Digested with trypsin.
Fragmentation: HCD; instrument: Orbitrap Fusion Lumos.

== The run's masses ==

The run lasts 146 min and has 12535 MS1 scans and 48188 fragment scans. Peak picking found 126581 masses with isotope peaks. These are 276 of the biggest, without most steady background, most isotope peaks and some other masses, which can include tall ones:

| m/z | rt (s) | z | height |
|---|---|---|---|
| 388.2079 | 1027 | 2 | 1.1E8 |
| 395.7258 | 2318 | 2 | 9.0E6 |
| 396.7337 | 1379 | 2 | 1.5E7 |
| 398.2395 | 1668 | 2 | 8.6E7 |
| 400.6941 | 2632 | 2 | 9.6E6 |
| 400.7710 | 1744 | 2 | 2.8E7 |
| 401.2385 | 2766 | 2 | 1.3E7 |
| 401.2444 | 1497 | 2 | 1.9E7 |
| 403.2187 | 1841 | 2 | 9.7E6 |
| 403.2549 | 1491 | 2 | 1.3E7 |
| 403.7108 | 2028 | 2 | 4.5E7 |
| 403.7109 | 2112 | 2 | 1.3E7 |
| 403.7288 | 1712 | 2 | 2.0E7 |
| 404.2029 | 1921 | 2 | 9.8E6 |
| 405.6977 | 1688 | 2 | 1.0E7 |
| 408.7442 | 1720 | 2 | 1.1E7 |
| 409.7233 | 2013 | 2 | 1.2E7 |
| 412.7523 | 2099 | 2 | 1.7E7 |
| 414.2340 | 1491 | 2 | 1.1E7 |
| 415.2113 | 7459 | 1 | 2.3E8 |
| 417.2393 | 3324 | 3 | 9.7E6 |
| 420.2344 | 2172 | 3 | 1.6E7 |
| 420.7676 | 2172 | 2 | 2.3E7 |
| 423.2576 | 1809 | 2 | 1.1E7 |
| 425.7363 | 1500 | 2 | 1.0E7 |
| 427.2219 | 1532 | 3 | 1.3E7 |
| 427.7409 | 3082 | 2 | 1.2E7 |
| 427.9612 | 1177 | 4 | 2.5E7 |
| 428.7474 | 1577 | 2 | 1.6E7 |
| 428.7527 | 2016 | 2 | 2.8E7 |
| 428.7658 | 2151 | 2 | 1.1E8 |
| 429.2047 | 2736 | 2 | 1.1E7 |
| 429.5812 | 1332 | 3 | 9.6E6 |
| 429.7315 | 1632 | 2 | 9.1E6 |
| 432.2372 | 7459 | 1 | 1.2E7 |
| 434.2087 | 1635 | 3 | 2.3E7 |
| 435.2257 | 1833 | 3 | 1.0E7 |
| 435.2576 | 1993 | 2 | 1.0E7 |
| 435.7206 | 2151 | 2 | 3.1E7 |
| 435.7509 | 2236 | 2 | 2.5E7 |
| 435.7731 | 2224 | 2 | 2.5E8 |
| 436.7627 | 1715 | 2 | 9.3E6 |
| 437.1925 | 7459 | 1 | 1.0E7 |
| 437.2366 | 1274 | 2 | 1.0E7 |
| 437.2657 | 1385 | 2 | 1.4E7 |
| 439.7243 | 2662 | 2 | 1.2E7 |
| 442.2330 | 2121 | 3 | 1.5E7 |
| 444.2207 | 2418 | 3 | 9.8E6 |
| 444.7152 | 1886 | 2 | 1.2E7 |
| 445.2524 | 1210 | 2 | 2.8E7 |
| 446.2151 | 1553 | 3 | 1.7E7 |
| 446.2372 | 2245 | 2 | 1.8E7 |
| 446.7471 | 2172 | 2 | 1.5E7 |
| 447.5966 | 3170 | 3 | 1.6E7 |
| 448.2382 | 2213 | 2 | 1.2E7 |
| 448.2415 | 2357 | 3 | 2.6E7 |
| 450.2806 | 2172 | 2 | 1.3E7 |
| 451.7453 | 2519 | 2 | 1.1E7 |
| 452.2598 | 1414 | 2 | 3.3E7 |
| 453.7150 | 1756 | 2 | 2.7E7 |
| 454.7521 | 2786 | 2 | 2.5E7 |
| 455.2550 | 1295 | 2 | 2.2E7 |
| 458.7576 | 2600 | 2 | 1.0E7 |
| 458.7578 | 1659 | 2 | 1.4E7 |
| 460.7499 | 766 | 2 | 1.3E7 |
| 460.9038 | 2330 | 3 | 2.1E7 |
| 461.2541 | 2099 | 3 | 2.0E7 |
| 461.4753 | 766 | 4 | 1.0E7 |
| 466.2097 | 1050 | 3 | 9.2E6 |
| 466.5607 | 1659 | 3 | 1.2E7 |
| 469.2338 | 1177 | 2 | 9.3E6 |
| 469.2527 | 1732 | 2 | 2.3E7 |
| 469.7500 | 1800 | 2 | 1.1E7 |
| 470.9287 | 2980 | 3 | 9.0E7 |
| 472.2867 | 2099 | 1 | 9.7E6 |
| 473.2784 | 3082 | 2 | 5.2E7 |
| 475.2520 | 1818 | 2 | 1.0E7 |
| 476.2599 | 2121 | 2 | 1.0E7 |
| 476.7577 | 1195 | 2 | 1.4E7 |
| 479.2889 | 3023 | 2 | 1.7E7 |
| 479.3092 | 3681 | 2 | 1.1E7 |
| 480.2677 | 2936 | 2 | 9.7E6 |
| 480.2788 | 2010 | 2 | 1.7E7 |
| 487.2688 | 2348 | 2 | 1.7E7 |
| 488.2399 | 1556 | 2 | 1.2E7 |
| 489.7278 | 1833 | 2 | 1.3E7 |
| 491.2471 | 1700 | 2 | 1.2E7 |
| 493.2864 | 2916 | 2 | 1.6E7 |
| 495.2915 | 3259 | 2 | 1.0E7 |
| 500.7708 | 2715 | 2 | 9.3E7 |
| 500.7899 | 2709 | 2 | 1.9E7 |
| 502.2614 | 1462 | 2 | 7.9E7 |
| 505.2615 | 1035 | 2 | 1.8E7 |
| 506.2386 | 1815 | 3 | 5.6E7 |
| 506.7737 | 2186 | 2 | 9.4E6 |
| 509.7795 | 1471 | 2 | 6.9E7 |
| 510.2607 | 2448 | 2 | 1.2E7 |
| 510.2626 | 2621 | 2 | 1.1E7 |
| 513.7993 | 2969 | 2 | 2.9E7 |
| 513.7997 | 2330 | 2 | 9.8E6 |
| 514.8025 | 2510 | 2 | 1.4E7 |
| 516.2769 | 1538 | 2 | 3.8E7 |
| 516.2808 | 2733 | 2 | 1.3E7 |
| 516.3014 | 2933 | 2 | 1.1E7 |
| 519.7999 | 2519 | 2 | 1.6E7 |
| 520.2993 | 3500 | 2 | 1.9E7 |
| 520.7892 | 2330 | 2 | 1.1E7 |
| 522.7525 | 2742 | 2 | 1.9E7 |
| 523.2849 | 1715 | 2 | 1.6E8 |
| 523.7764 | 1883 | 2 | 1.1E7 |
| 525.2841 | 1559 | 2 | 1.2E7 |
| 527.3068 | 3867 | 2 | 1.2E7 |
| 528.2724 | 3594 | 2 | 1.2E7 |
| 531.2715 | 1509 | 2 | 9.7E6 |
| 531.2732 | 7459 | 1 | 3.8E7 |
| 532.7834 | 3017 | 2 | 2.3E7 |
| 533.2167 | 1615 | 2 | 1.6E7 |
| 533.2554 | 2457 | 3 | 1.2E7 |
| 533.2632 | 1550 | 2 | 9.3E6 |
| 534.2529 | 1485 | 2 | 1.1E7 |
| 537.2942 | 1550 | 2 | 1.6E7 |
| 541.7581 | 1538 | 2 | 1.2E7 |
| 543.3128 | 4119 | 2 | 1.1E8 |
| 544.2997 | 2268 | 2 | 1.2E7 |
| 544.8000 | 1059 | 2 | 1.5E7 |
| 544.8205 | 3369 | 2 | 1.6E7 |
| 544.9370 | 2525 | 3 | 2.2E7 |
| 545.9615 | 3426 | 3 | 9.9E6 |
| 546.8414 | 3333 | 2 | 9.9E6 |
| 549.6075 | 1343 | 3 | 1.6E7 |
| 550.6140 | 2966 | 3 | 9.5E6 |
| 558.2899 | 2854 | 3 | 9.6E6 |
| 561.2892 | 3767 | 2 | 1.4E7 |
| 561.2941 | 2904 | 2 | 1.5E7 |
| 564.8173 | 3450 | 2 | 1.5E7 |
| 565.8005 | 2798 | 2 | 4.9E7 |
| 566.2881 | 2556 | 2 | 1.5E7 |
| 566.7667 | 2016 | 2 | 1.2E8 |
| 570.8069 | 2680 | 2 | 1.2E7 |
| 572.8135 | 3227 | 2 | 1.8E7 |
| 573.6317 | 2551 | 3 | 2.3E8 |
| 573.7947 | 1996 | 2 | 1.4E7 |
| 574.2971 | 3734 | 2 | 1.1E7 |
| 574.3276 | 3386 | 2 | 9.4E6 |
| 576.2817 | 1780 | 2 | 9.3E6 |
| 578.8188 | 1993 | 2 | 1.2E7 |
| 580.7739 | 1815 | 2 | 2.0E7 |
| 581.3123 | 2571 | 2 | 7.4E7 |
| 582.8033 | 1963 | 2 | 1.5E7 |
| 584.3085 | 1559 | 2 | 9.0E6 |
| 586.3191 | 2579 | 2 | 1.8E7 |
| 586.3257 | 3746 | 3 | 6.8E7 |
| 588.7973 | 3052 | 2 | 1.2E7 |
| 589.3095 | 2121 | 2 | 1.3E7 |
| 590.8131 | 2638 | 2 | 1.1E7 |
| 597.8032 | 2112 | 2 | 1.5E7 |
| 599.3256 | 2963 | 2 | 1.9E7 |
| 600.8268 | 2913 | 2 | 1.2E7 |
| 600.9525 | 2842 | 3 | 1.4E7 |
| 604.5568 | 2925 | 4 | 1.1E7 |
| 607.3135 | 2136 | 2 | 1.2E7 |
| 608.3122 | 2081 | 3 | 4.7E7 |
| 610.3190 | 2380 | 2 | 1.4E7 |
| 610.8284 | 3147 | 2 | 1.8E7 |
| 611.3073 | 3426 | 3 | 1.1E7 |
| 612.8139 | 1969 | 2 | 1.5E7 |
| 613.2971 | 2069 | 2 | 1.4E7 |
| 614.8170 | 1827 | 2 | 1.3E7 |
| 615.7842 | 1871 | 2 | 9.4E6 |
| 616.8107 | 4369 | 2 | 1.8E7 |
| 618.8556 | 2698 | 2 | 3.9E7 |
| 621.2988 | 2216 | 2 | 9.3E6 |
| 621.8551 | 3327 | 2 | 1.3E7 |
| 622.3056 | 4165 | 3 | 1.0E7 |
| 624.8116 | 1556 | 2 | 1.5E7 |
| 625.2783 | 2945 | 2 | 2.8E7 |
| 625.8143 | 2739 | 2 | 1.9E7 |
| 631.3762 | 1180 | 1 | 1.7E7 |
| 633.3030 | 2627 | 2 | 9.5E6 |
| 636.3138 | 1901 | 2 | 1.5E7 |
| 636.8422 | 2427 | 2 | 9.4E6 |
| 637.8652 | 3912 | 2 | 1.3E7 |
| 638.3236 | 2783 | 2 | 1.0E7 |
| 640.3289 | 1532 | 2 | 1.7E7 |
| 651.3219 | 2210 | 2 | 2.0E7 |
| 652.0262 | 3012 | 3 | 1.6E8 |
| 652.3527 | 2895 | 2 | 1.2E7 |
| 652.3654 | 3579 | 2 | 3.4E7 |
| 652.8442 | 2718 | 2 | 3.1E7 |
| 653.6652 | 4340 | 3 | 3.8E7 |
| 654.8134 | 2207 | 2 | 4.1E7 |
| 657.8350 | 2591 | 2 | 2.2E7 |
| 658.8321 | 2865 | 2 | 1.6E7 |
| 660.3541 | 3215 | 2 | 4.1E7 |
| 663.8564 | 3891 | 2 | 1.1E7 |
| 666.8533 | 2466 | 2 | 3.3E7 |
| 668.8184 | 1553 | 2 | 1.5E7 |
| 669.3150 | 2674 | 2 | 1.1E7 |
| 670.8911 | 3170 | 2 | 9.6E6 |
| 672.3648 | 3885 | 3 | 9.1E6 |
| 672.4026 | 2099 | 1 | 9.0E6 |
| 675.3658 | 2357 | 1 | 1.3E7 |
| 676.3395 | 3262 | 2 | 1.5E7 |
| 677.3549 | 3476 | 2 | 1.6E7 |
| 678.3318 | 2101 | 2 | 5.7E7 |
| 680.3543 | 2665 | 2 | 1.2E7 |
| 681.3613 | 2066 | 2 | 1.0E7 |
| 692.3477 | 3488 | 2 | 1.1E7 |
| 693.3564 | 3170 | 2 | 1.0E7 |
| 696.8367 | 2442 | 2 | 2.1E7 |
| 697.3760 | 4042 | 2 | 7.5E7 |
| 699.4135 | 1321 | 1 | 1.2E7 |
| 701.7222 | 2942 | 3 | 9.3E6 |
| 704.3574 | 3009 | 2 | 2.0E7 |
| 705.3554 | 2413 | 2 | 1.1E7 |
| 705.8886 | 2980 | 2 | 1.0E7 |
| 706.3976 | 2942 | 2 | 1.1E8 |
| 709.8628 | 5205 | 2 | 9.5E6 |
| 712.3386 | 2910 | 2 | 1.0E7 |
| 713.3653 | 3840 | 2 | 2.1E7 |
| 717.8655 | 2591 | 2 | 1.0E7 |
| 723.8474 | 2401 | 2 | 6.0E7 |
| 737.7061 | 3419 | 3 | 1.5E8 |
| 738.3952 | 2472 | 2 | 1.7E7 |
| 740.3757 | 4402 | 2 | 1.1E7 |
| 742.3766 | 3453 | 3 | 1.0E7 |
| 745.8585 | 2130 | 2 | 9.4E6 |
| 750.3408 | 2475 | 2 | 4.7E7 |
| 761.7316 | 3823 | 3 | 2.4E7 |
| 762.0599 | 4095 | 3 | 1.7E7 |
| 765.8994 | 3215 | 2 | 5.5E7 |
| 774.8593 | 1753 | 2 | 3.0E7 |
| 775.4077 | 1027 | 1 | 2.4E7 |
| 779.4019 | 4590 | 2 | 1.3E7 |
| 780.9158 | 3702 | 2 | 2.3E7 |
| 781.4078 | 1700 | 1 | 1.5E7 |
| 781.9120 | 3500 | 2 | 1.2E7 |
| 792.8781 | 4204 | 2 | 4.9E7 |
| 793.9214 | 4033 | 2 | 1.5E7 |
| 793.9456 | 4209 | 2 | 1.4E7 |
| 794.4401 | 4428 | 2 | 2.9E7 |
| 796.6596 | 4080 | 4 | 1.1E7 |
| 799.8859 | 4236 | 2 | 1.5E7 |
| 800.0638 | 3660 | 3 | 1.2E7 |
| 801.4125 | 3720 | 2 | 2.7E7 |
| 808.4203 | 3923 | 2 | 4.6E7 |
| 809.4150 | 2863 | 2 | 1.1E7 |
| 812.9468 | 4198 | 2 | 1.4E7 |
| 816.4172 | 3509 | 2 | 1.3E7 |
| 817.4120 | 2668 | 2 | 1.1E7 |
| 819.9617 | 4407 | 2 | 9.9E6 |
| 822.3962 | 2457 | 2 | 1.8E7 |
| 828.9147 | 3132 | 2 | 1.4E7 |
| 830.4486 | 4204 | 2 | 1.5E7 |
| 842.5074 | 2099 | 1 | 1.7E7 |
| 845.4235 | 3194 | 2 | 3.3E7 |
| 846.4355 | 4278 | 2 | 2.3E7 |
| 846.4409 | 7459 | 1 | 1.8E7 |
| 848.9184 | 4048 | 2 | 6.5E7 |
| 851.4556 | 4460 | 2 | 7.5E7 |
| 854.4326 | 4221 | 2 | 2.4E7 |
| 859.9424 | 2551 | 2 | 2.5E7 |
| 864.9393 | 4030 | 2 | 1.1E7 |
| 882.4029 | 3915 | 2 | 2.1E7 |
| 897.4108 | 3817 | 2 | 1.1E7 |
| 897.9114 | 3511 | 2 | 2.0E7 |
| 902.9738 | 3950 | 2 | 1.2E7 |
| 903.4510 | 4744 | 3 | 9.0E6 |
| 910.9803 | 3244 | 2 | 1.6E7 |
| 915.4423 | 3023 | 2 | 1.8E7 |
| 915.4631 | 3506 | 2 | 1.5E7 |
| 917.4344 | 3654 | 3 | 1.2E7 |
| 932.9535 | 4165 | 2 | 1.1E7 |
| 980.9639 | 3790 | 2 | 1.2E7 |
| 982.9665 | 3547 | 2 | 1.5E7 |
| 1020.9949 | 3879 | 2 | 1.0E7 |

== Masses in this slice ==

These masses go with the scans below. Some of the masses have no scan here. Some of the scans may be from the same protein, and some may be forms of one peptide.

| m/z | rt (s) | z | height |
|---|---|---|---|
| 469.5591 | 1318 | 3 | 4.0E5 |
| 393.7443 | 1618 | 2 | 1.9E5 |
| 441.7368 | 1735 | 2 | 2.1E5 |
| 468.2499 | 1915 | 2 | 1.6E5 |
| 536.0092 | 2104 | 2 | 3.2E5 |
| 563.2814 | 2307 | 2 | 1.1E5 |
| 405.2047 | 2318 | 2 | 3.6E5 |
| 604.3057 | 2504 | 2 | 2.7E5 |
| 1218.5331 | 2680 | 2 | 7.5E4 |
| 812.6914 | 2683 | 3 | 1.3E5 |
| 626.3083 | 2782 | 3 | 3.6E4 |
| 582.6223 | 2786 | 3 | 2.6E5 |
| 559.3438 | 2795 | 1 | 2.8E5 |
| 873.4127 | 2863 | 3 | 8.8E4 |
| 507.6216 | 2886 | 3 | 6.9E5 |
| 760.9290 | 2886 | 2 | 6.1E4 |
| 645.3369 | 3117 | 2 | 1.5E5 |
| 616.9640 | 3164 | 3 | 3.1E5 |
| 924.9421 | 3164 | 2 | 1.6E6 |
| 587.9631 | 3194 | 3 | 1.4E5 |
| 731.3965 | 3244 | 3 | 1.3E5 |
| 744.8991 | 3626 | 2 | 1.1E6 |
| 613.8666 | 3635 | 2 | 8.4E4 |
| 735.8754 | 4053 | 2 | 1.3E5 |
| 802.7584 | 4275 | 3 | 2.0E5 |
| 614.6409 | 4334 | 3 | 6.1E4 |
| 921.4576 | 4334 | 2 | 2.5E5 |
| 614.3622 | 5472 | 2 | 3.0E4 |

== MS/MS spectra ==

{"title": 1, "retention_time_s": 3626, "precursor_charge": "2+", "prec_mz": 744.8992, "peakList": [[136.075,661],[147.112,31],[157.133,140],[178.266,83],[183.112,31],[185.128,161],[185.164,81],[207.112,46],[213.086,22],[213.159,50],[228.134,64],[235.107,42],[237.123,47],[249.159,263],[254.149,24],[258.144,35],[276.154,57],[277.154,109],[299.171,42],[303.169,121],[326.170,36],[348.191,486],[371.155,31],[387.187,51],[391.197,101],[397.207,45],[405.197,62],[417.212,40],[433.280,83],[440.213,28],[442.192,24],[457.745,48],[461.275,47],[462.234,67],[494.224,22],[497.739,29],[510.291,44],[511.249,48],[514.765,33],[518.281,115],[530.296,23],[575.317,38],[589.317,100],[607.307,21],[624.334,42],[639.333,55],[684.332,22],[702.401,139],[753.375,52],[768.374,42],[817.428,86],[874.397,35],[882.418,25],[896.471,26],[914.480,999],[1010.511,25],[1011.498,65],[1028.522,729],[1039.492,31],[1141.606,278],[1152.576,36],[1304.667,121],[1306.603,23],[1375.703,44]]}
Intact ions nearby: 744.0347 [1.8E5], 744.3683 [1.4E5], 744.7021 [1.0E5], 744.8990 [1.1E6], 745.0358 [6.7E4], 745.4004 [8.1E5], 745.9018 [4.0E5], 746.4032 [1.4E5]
Suggested sequence: LAYINPDLALEEK (0.99)
Protein: Stress-induced-phosphoprotein 1 (STIP1, A0A096MXV0, Papio anubis)
Peak assignments: Y immonium = 136.075, y1+ = 147.112, a2+ = 157.133, b2+ = 185.128, internal AY-CO = 207.112, internal PD = 213.086, internal IN = 228.134, internal AY = 235.107, internal YI-CO = 249.159, y2-H2O+ = 258.144, y2+ = 276.154, internal YI = 277.154, internal PDL = 326.170, b3+ = 348.191, y3-H2O+ = 387.187, internal YIN = 391.197, internal PDLA = 397.207, y3+ = 405.197, a4+ = 433.280, internal INPD = 440.213, y8++ = 457.745, b4+ = 461.275, internal AYIN = 462.234, internal PDLAL = 510.291, y9++ = 514.765, y4+ = 518.281, b5+ = 575.317, y5+ = 589.317, internal PDLALE = 639.333, y6+ = 702.401, y7+ = 817.428, y8-H2O+ = 896.471, y8+ = 914.480, y9-H2O+ = 1010.511, y9-NH3+ = 1011.498, y9+ = 1028.522, y10+ = 1141.606, y11+ = 1304.667, y12+ = 1375.703

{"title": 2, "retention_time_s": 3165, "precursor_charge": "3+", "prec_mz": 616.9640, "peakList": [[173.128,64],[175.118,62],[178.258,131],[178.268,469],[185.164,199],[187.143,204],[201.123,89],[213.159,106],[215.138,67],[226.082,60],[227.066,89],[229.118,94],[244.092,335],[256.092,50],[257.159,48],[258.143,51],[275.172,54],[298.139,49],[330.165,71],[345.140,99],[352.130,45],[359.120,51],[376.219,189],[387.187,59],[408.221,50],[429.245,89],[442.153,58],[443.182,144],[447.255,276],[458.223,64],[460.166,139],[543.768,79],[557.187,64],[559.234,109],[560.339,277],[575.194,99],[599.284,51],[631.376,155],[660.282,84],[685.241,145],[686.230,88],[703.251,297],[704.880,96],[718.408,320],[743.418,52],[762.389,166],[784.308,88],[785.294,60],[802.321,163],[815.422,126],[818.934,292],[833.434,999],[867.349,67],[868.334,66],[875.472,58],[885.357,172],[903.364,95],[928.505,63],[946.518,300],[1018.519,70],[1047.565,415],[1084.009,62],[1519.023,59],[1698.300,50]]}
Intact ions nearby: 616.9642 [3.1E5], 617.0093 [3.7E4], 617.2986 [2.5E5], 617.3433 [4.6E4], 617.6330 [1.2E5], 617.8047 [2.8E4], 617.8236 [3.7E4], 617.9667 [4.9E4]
Suggested sequence: DQTDDQVTIDSALATQK (0.99)
Protein: Isocitrate dehydrogenase [NADP] (IDH2, A0A2I3NGT7, Papio anubis)
Peak assignments: internal VT-CO = 173.128, internal TI-CO = 187.143, internal VT = 201.123, internal TI = 215.138, b2-H2O+ = 226.082, b2-NH3+ = 227.066, internal ID = 229.118, b2+ = 244.092, y2-H2O+ = 257.159, y2-NH3+ = 258.143, y2+ = 275.172, internal TID = 330.165, b3+ = 345.140, internal DDQ = 359.120, y3+ = 376.219, internal IDSA = 387.187, y4-H2O+ = 429.245, b4-H2O+ = 442.153, y4+ = 447.255, b4+ = 460.166, b5-H2O+ = 557.187, y5+ = 560.339, b5+ = 575.194, y6+ = 631.376, b6-H2O+ = 685.241, b6-NH3+ = 686.230, b6+ = 703.251, y7+ = 718.408, b7-H2O+ = 784.308, b7-NH3+ = 785.294, b7+ = 802.321, y8-H2O+ = 815.422, y8+ = 833.434, b8-H2O+ = 885.357, b8+ = 903.364, y9-H2O+ = 928.505, y9+ = 946.518, y10+ = 1047.565

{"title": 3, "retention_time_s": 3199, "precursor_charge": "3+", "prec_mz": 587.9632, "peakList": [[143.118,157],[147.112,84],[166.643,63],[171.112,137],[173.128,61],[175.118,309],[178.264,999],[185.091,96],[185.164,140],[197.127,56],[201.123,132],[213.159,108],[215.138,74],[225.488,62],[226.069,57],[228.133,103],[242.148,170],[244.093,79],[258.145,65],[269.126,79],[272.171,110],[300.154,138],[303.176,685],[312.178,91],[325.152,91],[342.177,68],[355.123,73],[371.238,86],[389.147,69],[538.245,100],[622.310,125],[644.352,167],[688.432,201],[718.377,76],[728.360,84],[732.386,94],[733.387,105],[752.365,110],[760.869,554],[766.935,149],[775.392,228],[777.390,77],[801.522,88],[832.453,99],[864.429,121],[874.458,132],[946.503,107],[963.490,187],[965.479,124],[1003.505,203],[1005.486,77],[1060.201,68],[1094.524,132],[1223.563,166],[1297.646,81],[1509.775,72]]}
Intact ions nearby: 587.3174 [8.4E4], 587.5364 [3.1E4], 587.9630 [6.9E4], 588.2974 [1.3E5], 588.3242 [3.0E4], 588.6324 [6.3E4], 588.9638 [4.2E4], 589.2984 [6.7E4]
Suggested sequence: IQPSIEETEIFYHR (0.99)
Protein: Sideroflexin 4 (SFXN4, A0A8I5P2P1, Papio anubis)
Peak assignments: y1+ = 175.118, b2+ = 242.148, y2+ = 312.178, y4+ = 622.310, y12-NH3++ = 752.365, y12++ = 760.869, y6+ = 864.429, y7+ = 965.479, y8+ = 1094.524, y9+ = 1223.563

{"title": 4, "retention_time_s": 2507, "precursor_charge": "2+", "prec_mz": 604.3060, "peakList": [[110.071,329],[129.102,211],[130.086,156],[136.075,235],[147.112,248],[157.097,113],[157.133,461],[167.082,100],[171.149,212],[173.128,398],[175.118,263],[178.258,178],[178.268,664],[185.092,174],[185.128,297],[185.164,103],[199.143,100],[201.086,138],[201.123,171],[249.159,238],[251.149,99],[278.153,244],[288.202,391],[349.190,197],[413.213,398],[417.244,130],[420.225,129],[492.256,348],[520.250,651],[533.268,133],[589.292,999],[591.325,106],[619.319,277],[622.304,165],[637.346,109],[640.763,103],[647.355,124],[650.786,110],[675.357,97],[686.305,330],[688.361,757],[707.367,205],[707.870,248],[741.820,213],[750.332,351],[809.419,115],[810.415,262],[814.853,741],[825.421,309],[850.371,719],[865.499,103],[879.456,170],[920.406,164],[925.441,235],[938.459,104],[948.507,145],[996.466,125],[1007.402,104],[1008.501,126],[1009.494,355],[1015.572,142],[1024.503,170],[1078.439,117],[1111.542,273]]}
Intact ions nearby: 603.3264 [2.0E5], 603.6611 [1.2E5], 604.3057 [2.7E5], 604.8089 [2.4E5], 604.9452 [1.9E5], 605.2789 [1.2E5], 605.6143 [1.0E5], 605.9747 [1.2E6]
Suggested sequence: [Gln->pyro-Glu]-QGTLHVGDEIR (0.99)
Protein: Peripheral plasma membrane protein CASK (CASK, A0A096N1G2, Papio anubis)
Peak assignments: H immonium = 110.071, y1+ = 175.118, y2+ = 288.202, y7++ = 413.213, y3+ = 417.244, a5+ = 492.256, b5+ = 520.250, y5+ = 589.292, a6+ = 591.325, b6+ = 619.319, y6+ = 688.361, y7+ = 825.421, b9+ = 920.406

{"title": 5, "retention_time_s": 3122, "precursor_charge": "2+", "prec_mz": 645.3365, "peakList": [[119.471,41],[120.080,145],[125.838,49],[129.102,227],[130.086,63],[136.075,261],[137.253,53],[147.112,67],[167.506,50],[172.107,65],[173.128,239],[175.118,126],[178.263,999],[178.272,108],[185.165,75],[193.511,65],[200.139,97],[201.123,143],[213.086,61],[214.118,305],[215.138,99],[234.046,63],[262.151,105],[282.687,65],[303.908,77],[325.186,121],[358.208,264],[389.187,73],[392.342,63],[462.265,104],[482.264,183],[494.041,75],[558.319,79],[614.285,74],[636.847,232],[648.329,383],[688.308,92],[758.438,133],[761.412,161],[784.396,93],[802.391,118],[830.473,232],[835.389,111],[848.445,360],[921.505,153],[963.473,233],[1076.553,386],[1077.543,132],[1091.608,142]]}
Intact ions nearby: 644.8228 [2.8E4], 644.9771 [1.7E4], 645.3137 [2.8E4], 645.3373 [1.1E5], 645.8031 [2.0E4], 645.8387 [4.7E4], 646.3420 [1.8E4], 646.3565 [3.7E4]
Suggested sequence: VNLDSLGESISR (0.99)
Protein: Guanylate cyclase soluble subunit alpha-2 (GUCY1A2, A0A8I5NCL4, Papio anubis)
Peak assignments: y1+ = 175.118, b2+ = 214.118, y2+ = 262.151, y3-NH3+ = 358.208, y4+ = 462.265, y6+ = 648.329, y7+ = 761.412, y8+ = 848.445, y9+ = 963.473, y10+ = 1076.553

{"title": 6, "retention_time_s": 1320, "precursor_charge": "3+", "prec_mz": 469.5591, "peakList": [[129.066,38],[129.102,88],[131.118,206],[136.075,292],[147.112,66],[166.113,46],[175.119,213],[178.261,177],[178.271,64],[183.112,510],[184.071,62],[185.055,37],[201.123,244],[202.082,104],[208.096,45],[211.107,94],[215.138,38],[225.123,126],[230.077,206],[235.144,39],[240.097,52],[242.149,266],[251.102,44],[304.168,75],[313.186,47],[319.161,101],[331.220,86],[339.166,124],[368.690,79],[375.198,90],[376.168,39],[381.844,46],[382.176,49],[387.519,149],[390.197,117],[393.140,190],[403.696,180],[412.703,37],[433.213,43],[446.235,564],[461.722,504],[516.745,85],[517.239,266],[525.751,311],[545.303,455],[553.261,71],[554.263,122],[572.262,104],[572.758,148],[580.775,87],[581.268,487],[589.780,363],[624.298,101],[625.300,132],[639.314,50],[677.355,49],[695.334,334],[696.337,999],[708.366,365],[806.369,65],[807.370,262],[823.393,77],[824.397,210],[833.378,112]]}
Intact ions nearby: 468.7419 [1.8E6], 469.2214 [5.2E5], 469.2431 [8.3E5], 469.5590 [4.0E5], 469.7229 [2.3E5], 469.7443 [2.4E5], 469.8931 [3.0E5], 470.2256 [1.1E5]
Suggested sequence: EVQQGEEFERR (0.99)
Protein: Adenylate kinase isoenzyme 1 (AK1, A0A2I3MCP8, Papio anubis)
Peak assignments: y2++ = 166.113, y1+ = 175.119, a2+ = 201.123, b2-H2O+ = 211.107, y4++ = 304.168, y2+ = 331.220, b3-H2O+ = 339.166, y5++ = 368.690, y6++ = 433.213, y7++ = 461.722, y8-H2O++ = 516.745, y8-NH3++ = 517.239, y8++ = 525.751, y9-H2O++ = 580.775, y9-NH3++ = 581.268, y9++ = 589.780, y10++ = 639.314
Likely co-fragmented peptide: LQAAYAGDK, charge 2, m/z 468.74; its peaks: y1+ = 147.112, b2+ = 242.149, b3+ = 313.186, y3+ = 319.161, y4+ = 390.197, y5+ = 553.261, y6+ = 624.298, y7+ = 695.334, y8+ = 823.393

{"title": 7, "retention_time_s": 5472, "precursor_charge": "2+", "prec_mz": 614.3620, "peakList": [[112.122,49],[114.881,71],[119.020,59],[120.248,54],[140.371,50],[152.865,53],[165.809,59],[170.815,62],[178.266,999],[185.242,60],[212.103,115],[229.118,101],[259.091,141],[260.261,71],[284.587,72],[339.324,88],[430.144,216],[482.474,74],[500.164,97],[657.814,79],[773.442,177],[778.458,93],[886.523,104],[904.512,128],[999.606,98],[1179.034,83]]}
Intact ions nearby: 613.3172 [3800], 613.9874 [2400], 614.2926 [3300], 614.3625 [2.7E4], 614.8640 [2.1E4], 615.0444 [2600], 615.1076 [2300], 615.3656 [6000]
Suggested sequence: LDILDVLGEIK (0.90)
Protein: Adenylosuccinate synthetase isozyme 1 (ADSSL1, A0A096NK30, Papio anubis)
Peak assignments: b2+ = 229.118, y7+ = 773.442, y8+ = 886.523, y9+ = 999.606

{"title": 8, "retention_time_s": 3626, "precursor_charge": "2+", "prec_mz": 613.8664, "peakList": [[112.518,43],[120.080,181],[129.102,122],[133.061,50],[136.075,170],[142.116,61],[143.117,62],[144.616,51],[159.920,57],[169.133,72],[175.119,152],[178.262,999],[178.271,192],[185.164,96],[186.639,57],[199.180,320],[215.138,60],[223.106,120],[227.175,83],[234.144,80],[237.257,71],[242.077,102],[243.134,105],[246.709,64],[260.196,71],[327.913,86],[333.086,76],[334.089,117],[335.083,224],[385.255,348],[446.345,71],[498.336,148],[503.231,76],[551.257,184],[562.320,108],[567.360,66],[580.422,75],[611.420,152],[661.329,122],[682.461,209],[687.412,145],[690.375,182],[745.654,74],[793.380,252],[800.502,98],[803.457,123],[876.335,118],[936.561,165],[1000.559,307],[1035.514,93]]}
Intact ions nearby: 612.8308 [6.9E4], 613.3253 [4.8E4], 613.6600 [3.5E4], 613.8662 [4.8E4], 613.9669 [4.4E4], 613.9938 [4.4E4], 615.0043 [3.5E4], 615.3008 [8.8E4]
Suggested sequence: LIGNM[Oxidation]ALLPIR (0.99)
Protein: Actin-related protein 2/3 complex subunit 3 (ARPC3, A0A096N2G2, Papio anubis)
Peak assignments: y1+ = 175.119, a2+ = 199.180, b2+ = 227.175, y3+ = 385.255, y4+ = 498.336, y5+ = 611.420, y6+ = 682.461, y9-CH4SO+ = 936.561, y9+ = 1000.559

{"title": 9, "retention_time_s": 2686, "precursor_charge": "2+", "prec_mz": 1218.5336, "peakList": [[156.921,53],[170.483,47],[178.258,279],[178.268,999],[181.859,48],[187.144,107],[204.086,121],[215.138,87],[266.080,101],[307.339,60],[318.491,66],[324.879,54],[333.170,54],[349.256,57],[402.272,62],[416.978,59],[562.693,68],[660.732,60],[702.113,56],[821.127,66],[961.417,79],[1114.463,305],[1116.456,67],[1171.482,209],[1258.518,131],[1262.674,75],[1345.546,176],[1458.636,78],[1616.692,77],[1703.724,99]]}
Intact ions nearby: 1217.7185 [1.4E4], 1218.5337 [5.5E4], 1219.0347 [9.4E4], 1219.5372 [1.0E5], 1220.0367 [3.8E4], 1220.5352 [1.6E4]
Suggested sequence: TLSQSSESGTLSSGPPGHTMEVSC[Carbamidomethyl] (0.90)
Protein: Protein NDRG2 (NDRG2, A0A096NNN1, Papio anubis)
Peak assignments: a2+ = 187.144, b2+ = 215.138, y2+ = 266.080, y10+ = 1114.463, y11+ = 1171.482, y12+ = 1258.518, y13+ = 1345.546, y14+ = 1458.636, y16+ = 1616.692, y17+ = 1703.724

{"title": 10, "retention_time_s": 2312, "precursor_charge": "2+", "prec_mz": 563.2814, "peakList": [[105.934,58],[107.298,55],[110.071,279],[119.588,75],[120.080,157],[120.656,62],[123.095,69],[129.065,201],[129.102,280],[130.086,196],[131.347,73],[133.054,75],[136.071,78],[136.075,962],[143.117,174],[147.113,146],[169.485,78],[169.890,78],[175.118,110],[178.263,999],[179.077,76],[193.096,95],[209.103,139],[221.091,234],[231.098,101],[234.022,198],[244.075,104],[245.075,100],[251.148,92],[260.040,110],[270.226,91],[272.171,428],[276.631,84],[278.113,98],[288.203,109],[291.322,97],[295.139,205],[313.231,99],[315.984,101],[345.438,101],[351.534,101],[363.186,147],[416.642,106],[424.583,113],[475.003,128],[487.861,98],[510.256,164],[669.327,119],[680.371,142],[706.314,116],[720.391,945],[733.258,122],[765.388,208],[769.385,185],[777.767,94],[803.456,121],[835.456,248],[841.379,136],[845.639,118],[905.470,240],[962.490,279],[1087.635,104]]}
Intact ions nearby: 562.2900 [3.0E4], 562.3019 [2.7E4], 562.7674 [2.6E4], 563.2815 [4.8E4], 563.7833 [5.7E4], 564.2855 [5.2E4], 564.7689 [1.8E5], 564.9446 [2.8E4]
Suggested sequence: YGGQPLFSEK (0.99)
Protein: Heterogeneous nuclear ribonucleoprotein U-like protein 2 (HNRNPUL2, A0A096N032, Papio anubis)
Peak assignments: F immonium = 120.080, y1-H2O+ = 129.102, y1-NH3+ = 130.086, Y immonium = 136.075, y1+ = 147.113, a2+ = 193.096, b2+ = 221.091, b3+ = 278.113, y3+ = 363.186, y4+ = 510.256, y6+ = 720.391, y8+ = 905.470, y9+ = 962.490

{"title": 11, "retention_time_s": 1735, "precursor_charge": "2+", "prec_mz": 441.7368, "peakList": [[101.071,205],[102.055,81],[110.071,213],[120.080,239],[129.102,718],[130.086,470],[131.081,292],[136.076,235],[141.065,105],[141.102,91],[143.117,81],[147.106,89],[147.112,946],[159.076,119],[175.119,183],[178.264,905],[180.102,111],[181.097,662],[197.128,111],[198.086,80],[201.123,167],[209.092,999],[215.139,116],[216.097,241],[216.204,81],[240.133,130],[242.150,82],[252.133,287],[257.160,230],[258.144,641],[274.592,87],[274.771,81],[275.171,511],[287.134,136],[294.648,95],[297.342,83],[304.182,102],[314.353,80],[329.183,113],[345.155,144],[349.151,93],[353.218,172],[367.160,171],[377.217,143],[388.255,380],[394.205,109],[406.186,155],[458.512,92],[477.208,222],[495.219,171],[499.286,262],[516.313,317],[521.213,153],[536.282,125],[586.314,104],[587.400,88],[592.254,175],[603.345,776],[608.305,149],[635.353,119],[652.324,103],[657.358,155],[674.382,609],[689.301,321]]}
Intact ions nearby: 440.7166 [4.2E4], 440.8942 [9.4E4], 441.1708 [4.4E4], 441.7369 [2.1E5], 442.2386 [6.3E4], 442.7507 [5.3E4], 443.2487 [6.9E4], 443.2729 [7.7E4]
Suggested sequence: [Gln->pyro-Glu]-QPASQLQK (0.99)
Protein: MICOS complex subunit MIC60 (IMMT, A0A2I3LVW0, Papio anubis)
Peak assignments: Q immonium = 101.071, y1-H2O+ = 129.102, y1-NH3+ = 130.086, internal AS-CO = 131.081, internal AS-H2O = 141.065, y1+ = 147.112, internal AS = 159.076, a2+ = 181.097, internal SQ-H2O = 198.086, b2+ = 209.092, internal SQ = 216.097, internal QL = 242.150, a3+ = 252.133, y2-H2O+ = 257.160, y2-NH3+ = 258.144, y2+ = 275.171, internal ASQ = 287.134, y6-NH3++ = 329.183, b4-H2O+ = 349.151, b4+ = 367.160, y7-H2O++ = 377.217, y3+ = 388.255, b5-H2O+ = 477.208, b5+ = 495.219, y4-NH3+ = 499.286, y4+ = 516.313, y5-NH3+ = 586.314, y5+ = 603.345, b6+ = 608.305, y6-NH3+ = 657.358, y6+ = 674.382

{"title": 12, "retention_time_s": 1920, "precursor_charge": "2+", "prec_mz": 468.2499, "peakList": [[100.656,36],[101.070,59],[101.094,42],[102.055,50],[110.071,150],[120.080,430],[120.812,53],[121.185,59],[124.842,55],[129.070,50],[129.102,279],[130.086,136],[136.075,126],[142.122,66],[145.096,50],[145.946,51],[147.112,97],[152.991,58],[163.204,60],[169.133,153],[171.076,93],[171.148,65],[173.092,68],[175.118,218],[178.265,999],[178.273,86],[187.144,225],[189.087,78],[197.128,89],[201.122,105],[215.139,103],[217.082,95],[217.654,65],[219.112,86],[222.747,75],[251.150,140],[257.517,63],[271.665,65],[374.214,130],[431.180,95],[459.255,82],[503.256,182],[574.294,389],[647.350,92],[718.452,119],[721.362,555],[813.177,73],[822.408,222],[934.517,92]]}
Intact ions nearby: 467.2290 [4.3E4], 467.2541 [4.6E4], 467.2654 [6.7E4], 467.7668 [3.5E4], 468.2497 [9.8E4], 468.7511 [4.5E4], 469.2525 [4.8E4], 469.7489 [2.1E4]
Suggested sequence: LTFAEAQR (0.99)
Protein: Hyaluronan and proteoglycan link protein 4 (HAPLN4, A0A0A0MVD5, Papio anubis)
Peak assignments: Q immonium = 101.070, E immonium = 102.055, F immonium = 120.080, y1+ = 175.118, a2+ = 187.144, b2-H2O+ = 197.128, b2+ = 215.139, y3+ = 374.214, y4+ = 503.256, y5+ = 574.294, y6+ = 721.362, y7+ = 822.408

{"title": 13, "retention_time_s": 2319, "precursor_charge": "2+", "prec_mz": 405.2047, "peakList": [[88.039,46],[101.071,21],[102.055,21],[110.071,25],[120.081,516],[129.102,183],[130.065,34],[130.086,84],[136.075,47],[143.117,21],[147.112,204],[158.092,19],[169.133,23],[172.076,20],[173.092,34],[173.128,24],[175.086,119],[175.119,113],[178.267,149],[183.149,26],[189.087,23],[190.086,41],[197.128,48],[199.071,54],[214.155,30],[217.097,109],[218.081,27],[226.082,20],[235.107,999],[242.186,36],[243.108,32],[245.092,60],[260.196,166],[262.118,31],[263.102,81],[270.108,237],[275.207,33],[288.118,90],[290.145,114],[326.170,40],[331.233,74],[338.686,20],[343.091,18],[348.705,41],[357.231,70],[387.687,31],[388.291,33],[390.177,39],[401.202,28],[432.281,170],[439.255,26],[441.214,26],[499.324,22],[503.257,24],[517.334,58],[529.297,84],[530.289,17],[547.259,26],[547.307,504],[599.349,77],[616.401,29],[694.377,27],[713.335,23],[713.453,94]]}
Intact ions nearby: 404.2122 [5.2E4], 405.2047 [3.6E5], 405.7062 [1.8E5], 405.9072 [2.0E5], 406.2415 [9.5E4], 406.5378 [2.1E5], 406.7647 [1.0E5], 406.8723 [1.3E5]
Suggested sequence: DFDTALK (0.98)
Protein: Stress-induced-phosphoprotein 1 (STIP1, A0A096MXV0, Papio anubis)
Peak assignments: a1+ = 88.039, F immonium = 120.081, y1-H2O+ = 129.102, y1-NH3+ = 130.086, y1+ = 147.112, internal TA = 173.092, a2+ = 235.107, y2-H2O+ = 242.186, b2-H2O+ = 245.092, y2+ = 260.196, b2+ = 263.102, internal DTA-H2O = 270.108, internal DTA = 288.118, y3+ = 331.233, y6-H2O++ = 338.686, internal DTAL = 401.202, y4+ = 432.281, y5-H2O+ = 529.297, y5+ = 547.307, y6+ = 694.377
Likely co-fragmented peptide: FNQLPVELKK, charge 3, m/z 405.91; its peaks: b2+ = 262.118, y2+ = 275.207, y3+ = 388.291, b3+ = 390.177, b4+ = 503.257, y4+ = 517.334, y5+ = 616.401, y6+ = 713.453

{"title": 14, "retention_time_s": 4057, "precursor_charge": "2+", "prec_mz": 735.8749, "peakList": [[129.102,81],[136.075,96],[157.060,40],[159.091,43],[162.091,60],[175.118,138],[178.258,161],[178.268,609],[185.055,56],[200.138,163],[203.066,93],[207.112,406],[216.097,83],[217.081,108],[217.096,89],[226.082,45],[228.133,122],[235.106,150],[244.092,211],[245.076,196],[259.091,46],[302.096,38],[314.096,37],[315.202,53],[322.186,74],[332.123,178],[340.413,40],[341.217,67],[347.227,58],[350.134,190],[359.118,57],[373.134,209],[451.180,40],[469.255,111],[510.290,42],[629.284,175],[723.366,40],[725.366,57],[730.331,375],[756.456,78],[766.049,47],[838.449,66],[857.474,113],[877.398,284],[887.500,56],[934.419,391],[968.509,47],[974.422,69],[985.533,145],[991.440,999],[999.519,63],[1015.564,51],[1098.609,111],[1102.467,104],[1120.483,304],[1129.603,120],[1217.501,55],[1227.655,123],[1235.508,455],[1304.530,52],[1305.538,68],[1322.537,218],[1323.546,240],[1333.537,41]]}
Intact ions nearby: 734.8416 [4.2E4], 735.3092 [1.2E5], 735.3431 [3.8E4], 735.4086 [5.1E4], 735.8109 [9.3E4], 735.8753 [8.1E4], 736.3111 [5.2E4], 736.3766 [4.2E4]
Suggested sequence: NEEIQSFIYSLK (0.90)
Protein: Fibronectin type III and SPRY domain-containing protein 1 (FSD1, A0A0A0MVS0, Papio anubis)
Peak assignments: y1-H2O+ = 129.102, Y immonium = 136.075, a2+ = 216.097, b2-H2O+ = 226.082, b2+ = 244.092, y3+ = 347.227, b3+ = 373.134, y4+ = 510.290, y7+ = 857.474, y8-NH3+ = 968.509, y8+ = 985.533, y9+ = 1098.609, y10+ = 1227.655
Likely co-fragmented peptide: FSDEGGFTC[Carbamidomethyl]FFR, charge 2, m/z 735.31; its peaks: y1+ = 175.118, b2+ = 235.106, y2+ = 322.186, b3+ = 350.134, y3+ = 469.255, y4+ = 629.284, y5+ = 730.331, y6+ = 877.398, y7+ = 934.419, y8+ = 991.440, y9+ = 1120.483, y10+ = 1235.508, y11+ = 1322.537

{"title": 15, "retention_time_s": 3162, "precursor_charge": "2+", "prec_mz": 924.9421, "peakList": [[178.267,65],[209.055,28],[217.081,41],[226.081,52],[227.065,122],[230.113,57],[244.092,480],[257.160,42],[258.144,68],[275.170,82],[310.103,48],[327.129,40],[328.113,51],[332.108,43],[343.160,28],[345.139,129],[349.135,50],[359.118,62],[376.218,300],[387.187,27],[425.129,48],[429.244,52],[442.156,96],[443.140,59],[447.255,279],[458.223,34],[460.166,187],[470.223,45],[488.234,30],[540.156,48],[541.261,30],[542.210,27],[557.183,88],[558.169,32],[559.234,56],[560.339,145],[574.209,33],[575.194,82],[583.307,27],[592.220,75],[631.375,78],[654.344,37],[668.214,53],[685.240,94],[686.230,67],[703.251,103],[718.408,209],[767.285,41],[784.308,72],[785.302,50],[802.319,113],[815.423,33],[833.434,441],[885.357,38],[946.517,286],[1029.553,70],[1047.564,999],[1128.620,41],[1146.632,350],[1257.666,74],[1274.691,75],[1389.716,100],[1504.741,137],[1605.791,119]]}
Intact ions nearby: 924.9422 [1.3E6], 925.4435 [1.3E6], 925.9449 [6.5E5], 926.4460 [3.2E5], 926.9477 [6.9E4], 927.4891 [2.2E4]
The same neutral mass as scan 2, in a different charge state and at about the same time. Recurring here: scan 2's y3+, y4+, y5+, y6+, y7+, y8+, y9+ and y10+.
Suggested sequence: DQTDDQVTIDSALATQK (0.99)
Protein: Isocitrate dehydrogenase [NADP] (IDH2, A0A2I3NGT7, Papio anubis)
Peak assignments: internal TD = 217.081, b2-H2O+ = 226.081, b2-NH3+ = 227.065, internal QT = 230.113, b2+ = 244.092, y2-H2O+ = 257.160, y2-NH3+ = 258.144, y2+ = 275.170, b3-H2O+ = 327.129, b3-NH3+ = 328.113, internal TDD = 332.108, internal DQV = 343.160, b3+ = 345.139, internal DDQ = 359.118, y3+ = 376.218, internal IDSA = 387.187, y4-H2O+ = 429.244, b4-H2O+ = 442.156, b4-NH3+ = 443.140, y4+ = 447.255, b4+ = 460.166, b5-H2O+ = 557.183, b5-NH3+ = 558.169, y5+ = 560.339, b5+ = 575.194, y6+ = 631.375, b6-H2O+ = 685.240, b6-NH3+ = 686.230, b6+ = 703.251, y7+ = 718.408, b7-H2O+ = 784.308, b7+ = 802.319, y8-H2O+ = 815.423, y8+ = 833.434, b8-H2O+ = 885.357, y9+ = 946.517, y10-H2O+ = 1029.553, y10+ = 1047.564, y11-H2O+ = 1128.620, y11+ = 1146.632, y12-NH3+ = 1257.666, y12+ = 1274.691, y13+ = 1389.716, y14+ = 1504.741, y15+ = 1605.791

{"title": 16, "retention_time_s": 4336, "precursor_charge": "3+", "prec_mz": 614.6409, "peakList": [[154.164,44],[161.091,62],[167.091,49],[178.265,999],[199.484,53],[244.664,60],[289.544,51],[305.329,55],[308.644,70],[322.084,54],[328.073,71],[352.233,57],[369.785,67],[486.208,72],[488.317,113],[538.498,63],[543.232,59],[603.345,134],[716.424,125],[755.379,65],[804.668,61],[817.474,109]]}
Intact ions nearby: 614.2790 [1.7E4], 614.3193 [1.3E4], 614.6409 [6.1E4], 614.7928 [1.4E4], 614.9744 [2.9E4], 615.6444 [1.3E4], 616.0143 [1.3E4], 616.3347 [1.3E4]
Suggested sequence: TSSIADEGTYTLDSILR (0.90)
Protein: Unconventional myosin-Va (A0A2I3LUX1, Papio anubis)
Peak assignments: a2+ = 161.091, y4++ = 244.664, y4+ = 488.317, y5+ = 603.345, y6+ = 716.424, y7+ = 817.474

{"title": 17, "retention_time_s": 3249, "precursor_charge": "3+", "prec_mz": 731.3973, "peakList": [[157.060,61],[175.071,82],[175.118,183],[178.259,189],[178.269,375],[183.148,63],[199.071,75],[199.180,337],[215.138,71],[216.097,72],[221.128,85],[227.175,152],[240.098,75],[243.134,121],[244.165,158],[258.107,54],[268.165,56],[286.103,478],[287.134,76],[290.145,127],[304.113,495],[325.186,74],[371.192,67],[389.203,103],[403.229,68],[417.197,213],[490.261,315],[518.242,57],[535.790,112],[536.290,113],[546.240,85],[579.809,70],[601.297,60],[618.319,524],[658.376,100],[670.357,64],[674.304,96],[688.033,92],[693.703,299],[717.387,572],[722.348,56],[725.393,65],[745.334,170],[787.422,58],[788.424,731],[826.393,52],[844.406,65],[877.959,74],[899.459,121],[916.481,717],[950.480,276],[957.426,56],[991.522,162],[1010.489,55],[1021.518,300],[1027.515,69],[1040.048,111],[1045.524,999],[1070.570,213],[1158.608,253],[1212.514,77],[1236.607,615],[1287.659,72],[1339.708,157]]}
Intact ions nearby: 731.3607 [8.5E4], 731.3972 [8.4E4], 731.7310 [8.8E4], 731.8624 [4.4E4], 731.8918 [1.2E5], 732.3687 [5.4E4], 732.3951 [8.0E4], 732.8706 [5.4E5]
Suggested sequence: IPGGLSEAKPATPEIQEIVDK (0.90)
Protein: Cystatin A (CSTA, A0A8I5MY80, Papio anubis)
Peak assignments: a2+ = 183.148, b3+ = 268.165, b4+ = 325.186, y9++ = 535.790, y9++ M+1 = 536.290, y12++ = 670.357, y20+++ = 693.703, y16++ = 877.959, y19++ = 991.522, y20++ = 1040.048, y9+ = 1070.570, y12+ = 1339.708
Likely co-fragmented peptide: SSEIEQAVQSLDR, charge 2, m/z 731.36; its peaks: b2+ = 175.071, y1+ = 175.118, y2+ = 290.145, b3+ = 304.113, y3+ = 403.229, b4+ = 417.197, y4+ = 490.261, b5+ = 546.240, y5+ = 618.319, y6+ = 717.387, b7+ = 745.334, y7+ = 788.424, b8+ = 844.406, y8+ = 916.481, y9+ = 1045.524, y10+ = 1158.608, y11+ = 1287.659

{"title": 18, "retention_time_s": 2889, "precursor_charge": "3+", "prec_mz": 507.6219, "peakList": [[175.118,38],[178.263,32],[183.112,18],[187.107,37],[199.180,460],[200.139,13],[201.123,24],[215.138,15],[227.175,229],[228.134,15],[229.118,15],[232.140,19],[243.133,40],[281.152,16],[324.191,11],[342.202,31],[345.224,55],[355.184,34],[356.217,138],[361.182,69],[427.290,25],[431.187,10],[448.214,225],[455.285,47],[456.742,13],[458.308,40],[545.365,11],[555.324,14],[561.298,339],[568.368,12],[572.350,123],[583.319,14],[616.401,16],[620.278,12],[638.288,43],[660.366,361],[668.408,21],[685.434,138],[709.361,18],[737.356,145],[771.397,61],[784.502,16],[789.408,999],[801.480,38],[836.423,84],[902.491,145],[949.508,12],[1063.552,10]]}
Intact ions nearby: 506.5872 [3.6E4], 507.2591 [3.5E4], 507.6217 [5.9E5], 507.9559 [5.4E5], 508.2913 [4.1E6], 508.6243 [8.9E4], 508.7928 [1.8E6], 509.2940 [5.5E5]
Suggested sequence: AVEHSNVVINLIGR (0.99)
Protein: NADH dehydrogenase [ubiquinone] 1 alpha subcomplex subunit 9, mitochondrial (NDUFA9, A0A096MT44, Papio anubis)
Peak assignments: y1+ = 175.118, y2+ = 232.140, y3+ = 345.224, y4+ = 458.308, y5-NH3+ = 555.324, y5+ = 572.350, b6-H2O+ = 620.278, b6+ = 638.288, y6-NH3+ = 668.408, y6+ = 685.434, a7+ = 709.361, b7+ = 737.356, y7+ = 784.502, b8+ = 836.423, b9+ = 949.508, b10+ = 1063.552
Likely co-fragmented peptide: LLEVLSGER, charge 2, m/z 508.29; its peaks: b2+ = 227.175, b3+ = 356.217, y3+ = 361.182, y4+ = 448.214, b4+ = 455.285, y5+ = 561.298, b5+ = 568.368, y6+ = 660.366, y7+ = 789.408, y8+ = 902.491

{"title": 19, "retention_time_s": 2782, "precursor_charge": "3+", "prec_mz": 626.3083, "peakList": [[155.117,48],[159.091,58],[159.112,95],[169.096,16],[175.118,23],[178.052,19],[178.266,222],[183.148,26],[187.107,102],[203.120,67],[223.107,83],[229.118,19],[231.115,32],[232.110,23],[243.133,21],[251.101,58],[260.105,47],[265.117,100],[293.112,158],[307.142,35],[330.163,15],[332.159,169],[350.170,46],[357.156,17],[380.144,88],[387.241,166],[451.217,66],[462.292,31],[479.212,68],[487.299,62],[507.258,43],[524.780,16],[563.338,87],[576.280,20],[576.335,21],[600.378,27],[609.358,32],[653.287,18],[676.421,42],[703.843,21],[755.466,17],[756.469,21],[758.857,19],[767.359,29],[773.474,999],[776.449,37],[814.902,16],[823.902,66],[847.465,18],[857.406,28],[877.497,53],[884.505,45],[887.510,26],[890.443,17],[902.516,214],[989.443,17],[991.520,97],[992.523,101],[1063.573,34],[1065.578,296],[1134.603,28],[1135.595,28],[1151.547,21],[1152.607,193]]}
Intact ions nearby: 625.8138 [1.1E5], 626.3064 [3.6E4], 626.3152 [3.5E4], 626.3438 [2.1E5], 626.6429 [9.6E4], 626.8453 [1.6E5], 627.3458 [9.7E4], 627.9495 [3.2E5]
Suggested sequence: VMLEGDSEEMGVIPSKR (0.90)
Protein: Discs large MAGUK scaffold protein 2 (DLG2, A0A2I3LPJ3, Papio anubis)
Peak assignments: y1+ = 175.118, a2+ = 203.120, b2+ = 231.115, y4+ = 487.299, y5+ = 600.378, y7+ = 756.469, y14++ = 767.359, y15-H2O++ = 814.902, y15++ = 823.902, y8+ = 887.510
Likely co-fragmented peptide: VSYEPITTTLK, charge 2, m/z 626.34; its peaks: b2+ = 187.107, b3+ = 350.170, y4+ = 462.292, b4+ = 479.212, y5+ = 563.338, y6+ = 676.421, y7+ = 773.474, y8+ = 902.516, y9+ = 1065.578, y10+ = 1152.607

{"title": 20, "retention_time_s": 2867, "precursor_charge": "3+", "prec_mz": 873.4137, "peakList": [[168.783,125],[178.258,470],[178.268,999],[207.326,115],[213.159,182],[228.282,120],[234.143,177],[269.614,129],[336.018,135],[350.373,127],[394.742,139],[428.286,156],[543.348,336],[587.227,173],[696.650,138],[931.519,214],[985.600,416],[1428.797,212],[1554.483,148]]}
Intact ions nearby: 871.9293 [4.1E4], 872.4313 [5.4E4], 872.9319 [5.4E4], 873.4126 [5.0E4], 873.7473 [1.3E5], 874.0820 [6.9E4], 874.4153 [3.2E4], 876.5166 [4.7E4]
Suggested sequence: IGDGEDDETEEGTGDISQVKPVLSK (0.60)
Protein: C-Jun-amino-terminal kinase-interacting protein 3 (MAPK8IP3, A0A096NKW1, Papio anubis), if the peptide is right
Peak assignments: y2+ = 234.143, y4-H2O+ = 428.286, y5+ = 543.348, b6+ = 587.227, y9+ = 985.600, y14+ = 1428.797

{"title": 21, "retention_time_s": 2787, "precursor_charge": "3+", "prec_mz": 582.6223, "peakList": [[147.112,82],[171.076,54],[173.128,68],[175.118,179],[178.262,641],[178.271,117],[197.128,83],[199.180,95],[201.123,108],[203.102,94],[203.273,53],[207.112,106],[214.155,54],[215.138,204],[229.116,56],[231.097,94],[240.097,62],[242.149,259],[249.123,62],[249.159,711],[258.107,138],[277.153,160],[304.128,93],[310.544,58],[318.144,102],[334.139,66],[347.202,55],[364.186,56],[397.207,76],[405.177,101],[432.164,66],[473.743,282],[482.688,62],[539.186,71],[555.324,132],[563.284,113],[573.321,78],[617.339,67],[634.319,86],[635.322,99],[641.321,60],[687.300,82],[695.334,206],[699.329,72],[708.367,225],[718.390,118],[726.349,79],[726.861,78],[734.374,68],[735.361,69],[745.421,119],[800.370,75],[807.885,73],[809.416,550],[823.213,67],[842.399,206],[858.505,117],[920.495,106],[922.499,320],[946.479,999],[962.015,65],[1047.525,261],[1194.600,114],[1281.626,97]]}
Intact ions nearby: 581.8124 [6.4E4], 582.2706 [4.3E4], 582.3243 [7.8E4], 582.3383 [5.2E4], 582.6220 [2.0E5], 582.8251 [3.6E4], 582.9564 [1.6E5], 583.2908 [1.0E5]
Suggested sequence: IYSTSFTPMYHAVTK (0.99)
Protein: Glutathione reductase (GSR, A0A096MT94, Papio anubis)
Peak assignments: y1+ = 147.112, y4-NH3++ = 201.123, a2+ = 249.159, b2+ = 277.153, b3+ = 364.186, y8++ = 473.743, y5+ = 555.324, y11++ = 641.321, b6+ = 699.329, y6+ = 718.390, y13-H2O++ = 726.349, y13++ = 735.361, y14-H2O++ = 807.885, y8+ = 946.479, y9+ = 1047.525, y10+ = 1194.600, y11+ = 1281.626
Likely co-fragmented peptide: GAILTTM[Oxidation]LATR, charge 2, m/z 582.33; its peaks: y1+ = 175.118, b3+ = 242.149, y3+ = 347.202, y6+ = 708.367, y7+ = 809.416, y8+ = 922.499

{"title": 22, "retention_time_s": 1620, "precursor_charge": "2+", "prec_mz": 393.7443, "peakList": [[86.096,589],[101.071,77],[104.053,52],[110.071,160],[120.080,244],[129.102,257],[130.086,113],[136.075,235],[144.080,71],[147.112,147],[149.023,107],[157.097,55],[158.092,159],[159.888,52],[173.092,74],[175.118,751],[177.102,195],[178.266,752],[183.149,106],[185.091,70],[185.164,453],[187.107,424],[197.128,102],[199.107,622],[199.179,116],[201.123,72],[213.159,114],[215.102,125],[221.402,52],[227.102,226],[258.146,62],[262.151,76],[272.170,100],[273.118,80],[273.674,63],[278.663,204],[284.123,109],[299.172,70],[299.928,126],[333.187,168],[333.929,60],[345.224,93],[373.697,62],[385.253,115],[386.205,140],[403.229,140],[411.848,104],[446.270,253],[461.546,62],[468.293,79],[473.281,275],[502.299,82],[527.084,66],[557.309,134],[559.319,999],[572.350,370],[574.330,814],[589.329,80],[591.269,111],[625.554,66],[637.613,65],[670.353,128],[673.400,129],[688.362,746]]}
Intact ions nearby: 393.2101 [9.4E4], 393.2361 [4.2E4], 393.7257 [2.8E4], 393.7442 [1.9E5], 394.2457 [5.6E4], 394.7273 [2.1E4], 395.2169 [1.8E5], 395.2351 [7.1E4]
Suggested sequence: LVQIASR (0.95)
Protein: Heterogeneous nuclear ribonucleoprotein U-like protein 2 (HNRNPUL2, A0A096N032, Papio anubis)
Peak assignments: L/I immonium = 86.096, Q immonium = 101.071, y1-NH3+ = 158.092, y1+ = 175.118, a2+ = 185.164, b2+ = 213.159, y2+ = 262.151, y5-H2O++ = 278.663, y3+ = 333.187, y4+ = 446.270, y5+ = 574.330, y6+ = 673.400

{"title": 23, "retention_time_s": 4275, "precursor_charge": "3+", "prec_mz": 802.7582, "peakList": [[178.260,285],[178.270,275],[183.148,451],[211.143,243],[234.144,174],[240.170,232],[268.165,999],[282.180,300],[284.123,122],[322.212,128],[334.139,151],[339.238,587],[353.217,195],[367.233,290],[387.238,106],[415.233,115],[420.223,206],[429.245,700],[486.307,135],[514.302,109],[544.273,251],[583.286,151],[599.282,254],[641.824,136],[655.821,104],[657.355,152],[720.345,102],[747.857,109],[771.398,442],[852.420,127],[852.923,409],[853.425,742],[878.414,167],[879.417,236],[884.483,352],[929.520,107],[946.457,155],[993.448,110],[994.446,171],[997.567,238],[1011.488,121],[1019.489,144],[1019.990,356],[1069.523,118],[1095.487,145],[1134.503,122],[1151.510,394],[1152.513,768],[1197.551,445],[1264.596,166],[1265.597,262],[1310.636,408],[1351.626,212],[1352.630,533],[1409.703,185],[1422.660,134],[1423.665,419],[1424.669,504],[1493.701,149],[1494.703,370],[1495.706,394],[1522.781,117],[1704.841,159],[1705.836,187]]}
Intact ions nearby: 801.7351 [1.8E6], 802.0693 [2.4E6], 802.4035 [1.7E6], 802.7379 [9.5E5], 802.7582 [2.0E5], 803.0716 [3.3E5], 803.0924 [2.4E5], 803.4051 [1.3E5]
Suggested sequence: YALNHPDTVEGLVLINIDPNAK (0.90)
Protein: Protein NDRG2 (NDRG2, A0A096NNN1, Papio anubis)
Peak assignments: y4+ = 429.245, y5+ = 544.273, b12++ = 655.821, y6+ = 657.355, y7+ = 771.398, y8+ = 884.483, y9+ = 997.567, b9+ = 1011.488, b11+ = 1197.551, b12+ = 1310.636, b13+ = 1409.703, b14+ = 1522.781
Likely co-fragmented peptide: GPLVFGEPIAASLGTDGTHYWSK, charge 3, m/z 801.74; its peaks: y2+ = 234.144, b3+ = 268.165, b4+ = 367.233, y3+ = 420.223, b5+ = 514.302, y4+ = 583.286, y5+ = 720.345, y7+ = 878.414, y10+ = 1151.510, y11+ = 1264.596, y12+ = 1351.626, y13+ = 1422.660, y14+ = 1493.701

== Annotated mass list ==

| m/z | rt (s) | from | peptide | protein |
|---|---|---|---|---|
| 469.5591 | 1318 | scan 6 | EVQQGEEFERR | AK1 |
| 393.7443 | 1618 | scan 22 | LVQIASR | HNRNPUL2 |
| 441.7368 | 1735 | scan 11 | [Gln->pyro-Glu]-QPASQLQK | IMMT |
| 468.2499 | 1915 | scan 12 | LTFAEAQR | HAPLN4 |
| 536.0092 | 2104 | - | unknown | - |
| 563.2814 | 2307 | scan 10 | YGGQPLFSEK | HNRNPUL2 |
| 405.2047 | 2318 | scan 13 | DFDTALK | STIP1 |
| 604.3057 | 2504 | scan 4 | [Gln->pyro-Glu]-QGTLHVGDEIR | CASK |
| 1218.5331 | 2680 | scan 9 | TLSQSSESGTLSSGPPGHTMEVSC[Carbamidomethyl] | NDRG2 |
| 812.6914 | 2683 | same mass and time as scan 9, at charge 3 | TLSQSSESGTLSSGPPGHTMEVSC[Carbamidomethyl] | NDRG2 |
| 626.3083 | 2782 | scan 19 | VMLEGDSEEMGVIPSKR | DLG2 |
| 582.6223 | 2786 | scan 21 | IYSTSFTPMYHAVTK | GSR |
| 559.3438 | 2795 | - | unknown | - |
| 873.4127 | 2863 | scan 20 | IGDGEDDETEEGTGDISQVKPVLSK (uncertain) | MAPK8IP3, if the peptide is right |
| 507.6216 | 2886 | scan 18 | AVEHSNVVINLIGR | NDUFA9 |
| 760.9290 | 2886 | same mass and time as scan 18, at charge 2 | AVEHSNVVINLIGR | NDUFA9 |
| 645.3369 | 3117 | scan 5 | VNLDSLGESISR | GUCY1A2 |
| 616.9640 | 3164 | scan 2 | DQTDDQVTIDSALATQK | IDH2 |
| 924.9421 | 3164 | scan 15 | DQTDDQVTIDSALATQK | IDH2 |
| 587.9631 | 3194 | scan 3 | IQPSIEETEIFYHR | SFXN4 |
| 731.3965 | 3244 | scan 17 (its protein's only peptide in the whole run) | IPGGLSEAKPATPEIQEIVDK | CSTA (rests on one peptide) |
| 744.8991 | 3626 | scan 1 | LAYINPDLALEEK | STIP1 |
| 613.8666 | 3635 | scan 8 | LIGNM[Oxidation]ALLPIR | ARPC3 |
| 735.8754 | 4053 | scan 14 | NEEIQSFIYSLK | FSD1 |
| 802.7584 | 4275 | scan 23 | YALNHPDTVEGLVLINIDPNAK | NDRG2 |
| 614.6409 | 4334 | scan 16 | TSSIADEGTYTLDSILR | Unconventional myosin-Va (A0A2I3LUX1) |
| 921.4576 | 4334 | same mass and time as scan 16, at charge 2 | TSSIADEGTYTLDSILR | Unconventional myosin-Va (A0A2I3LUX1) |
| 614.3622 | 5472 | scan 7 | LDILDVLGEIK | ADSSL1 |

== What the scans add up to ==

- Scans 1 and 13: 2 peptides of Stress-induced-phosphoprotein 1 (STIP1, A0A096MXV0, Papio anubis). These scans cover residues 240-246 and 352-364 of its 543 residues.
- Scans 9 and 23: 2 peptides of Protein NDRG2 (NDRG2, A0A096NNN1, Papio anubis). These scans cover residues 155-176 and 348-371 of its 371 residues.
- Scans 10 and 22: 2 peptides of Heterogeneous nuclear ribonucleoprotein U-like protein 2 (HNRNPUL2, A0A096N032, Papio anubis). These scans cover residues 264-273 and 522-528 of its 747 residues.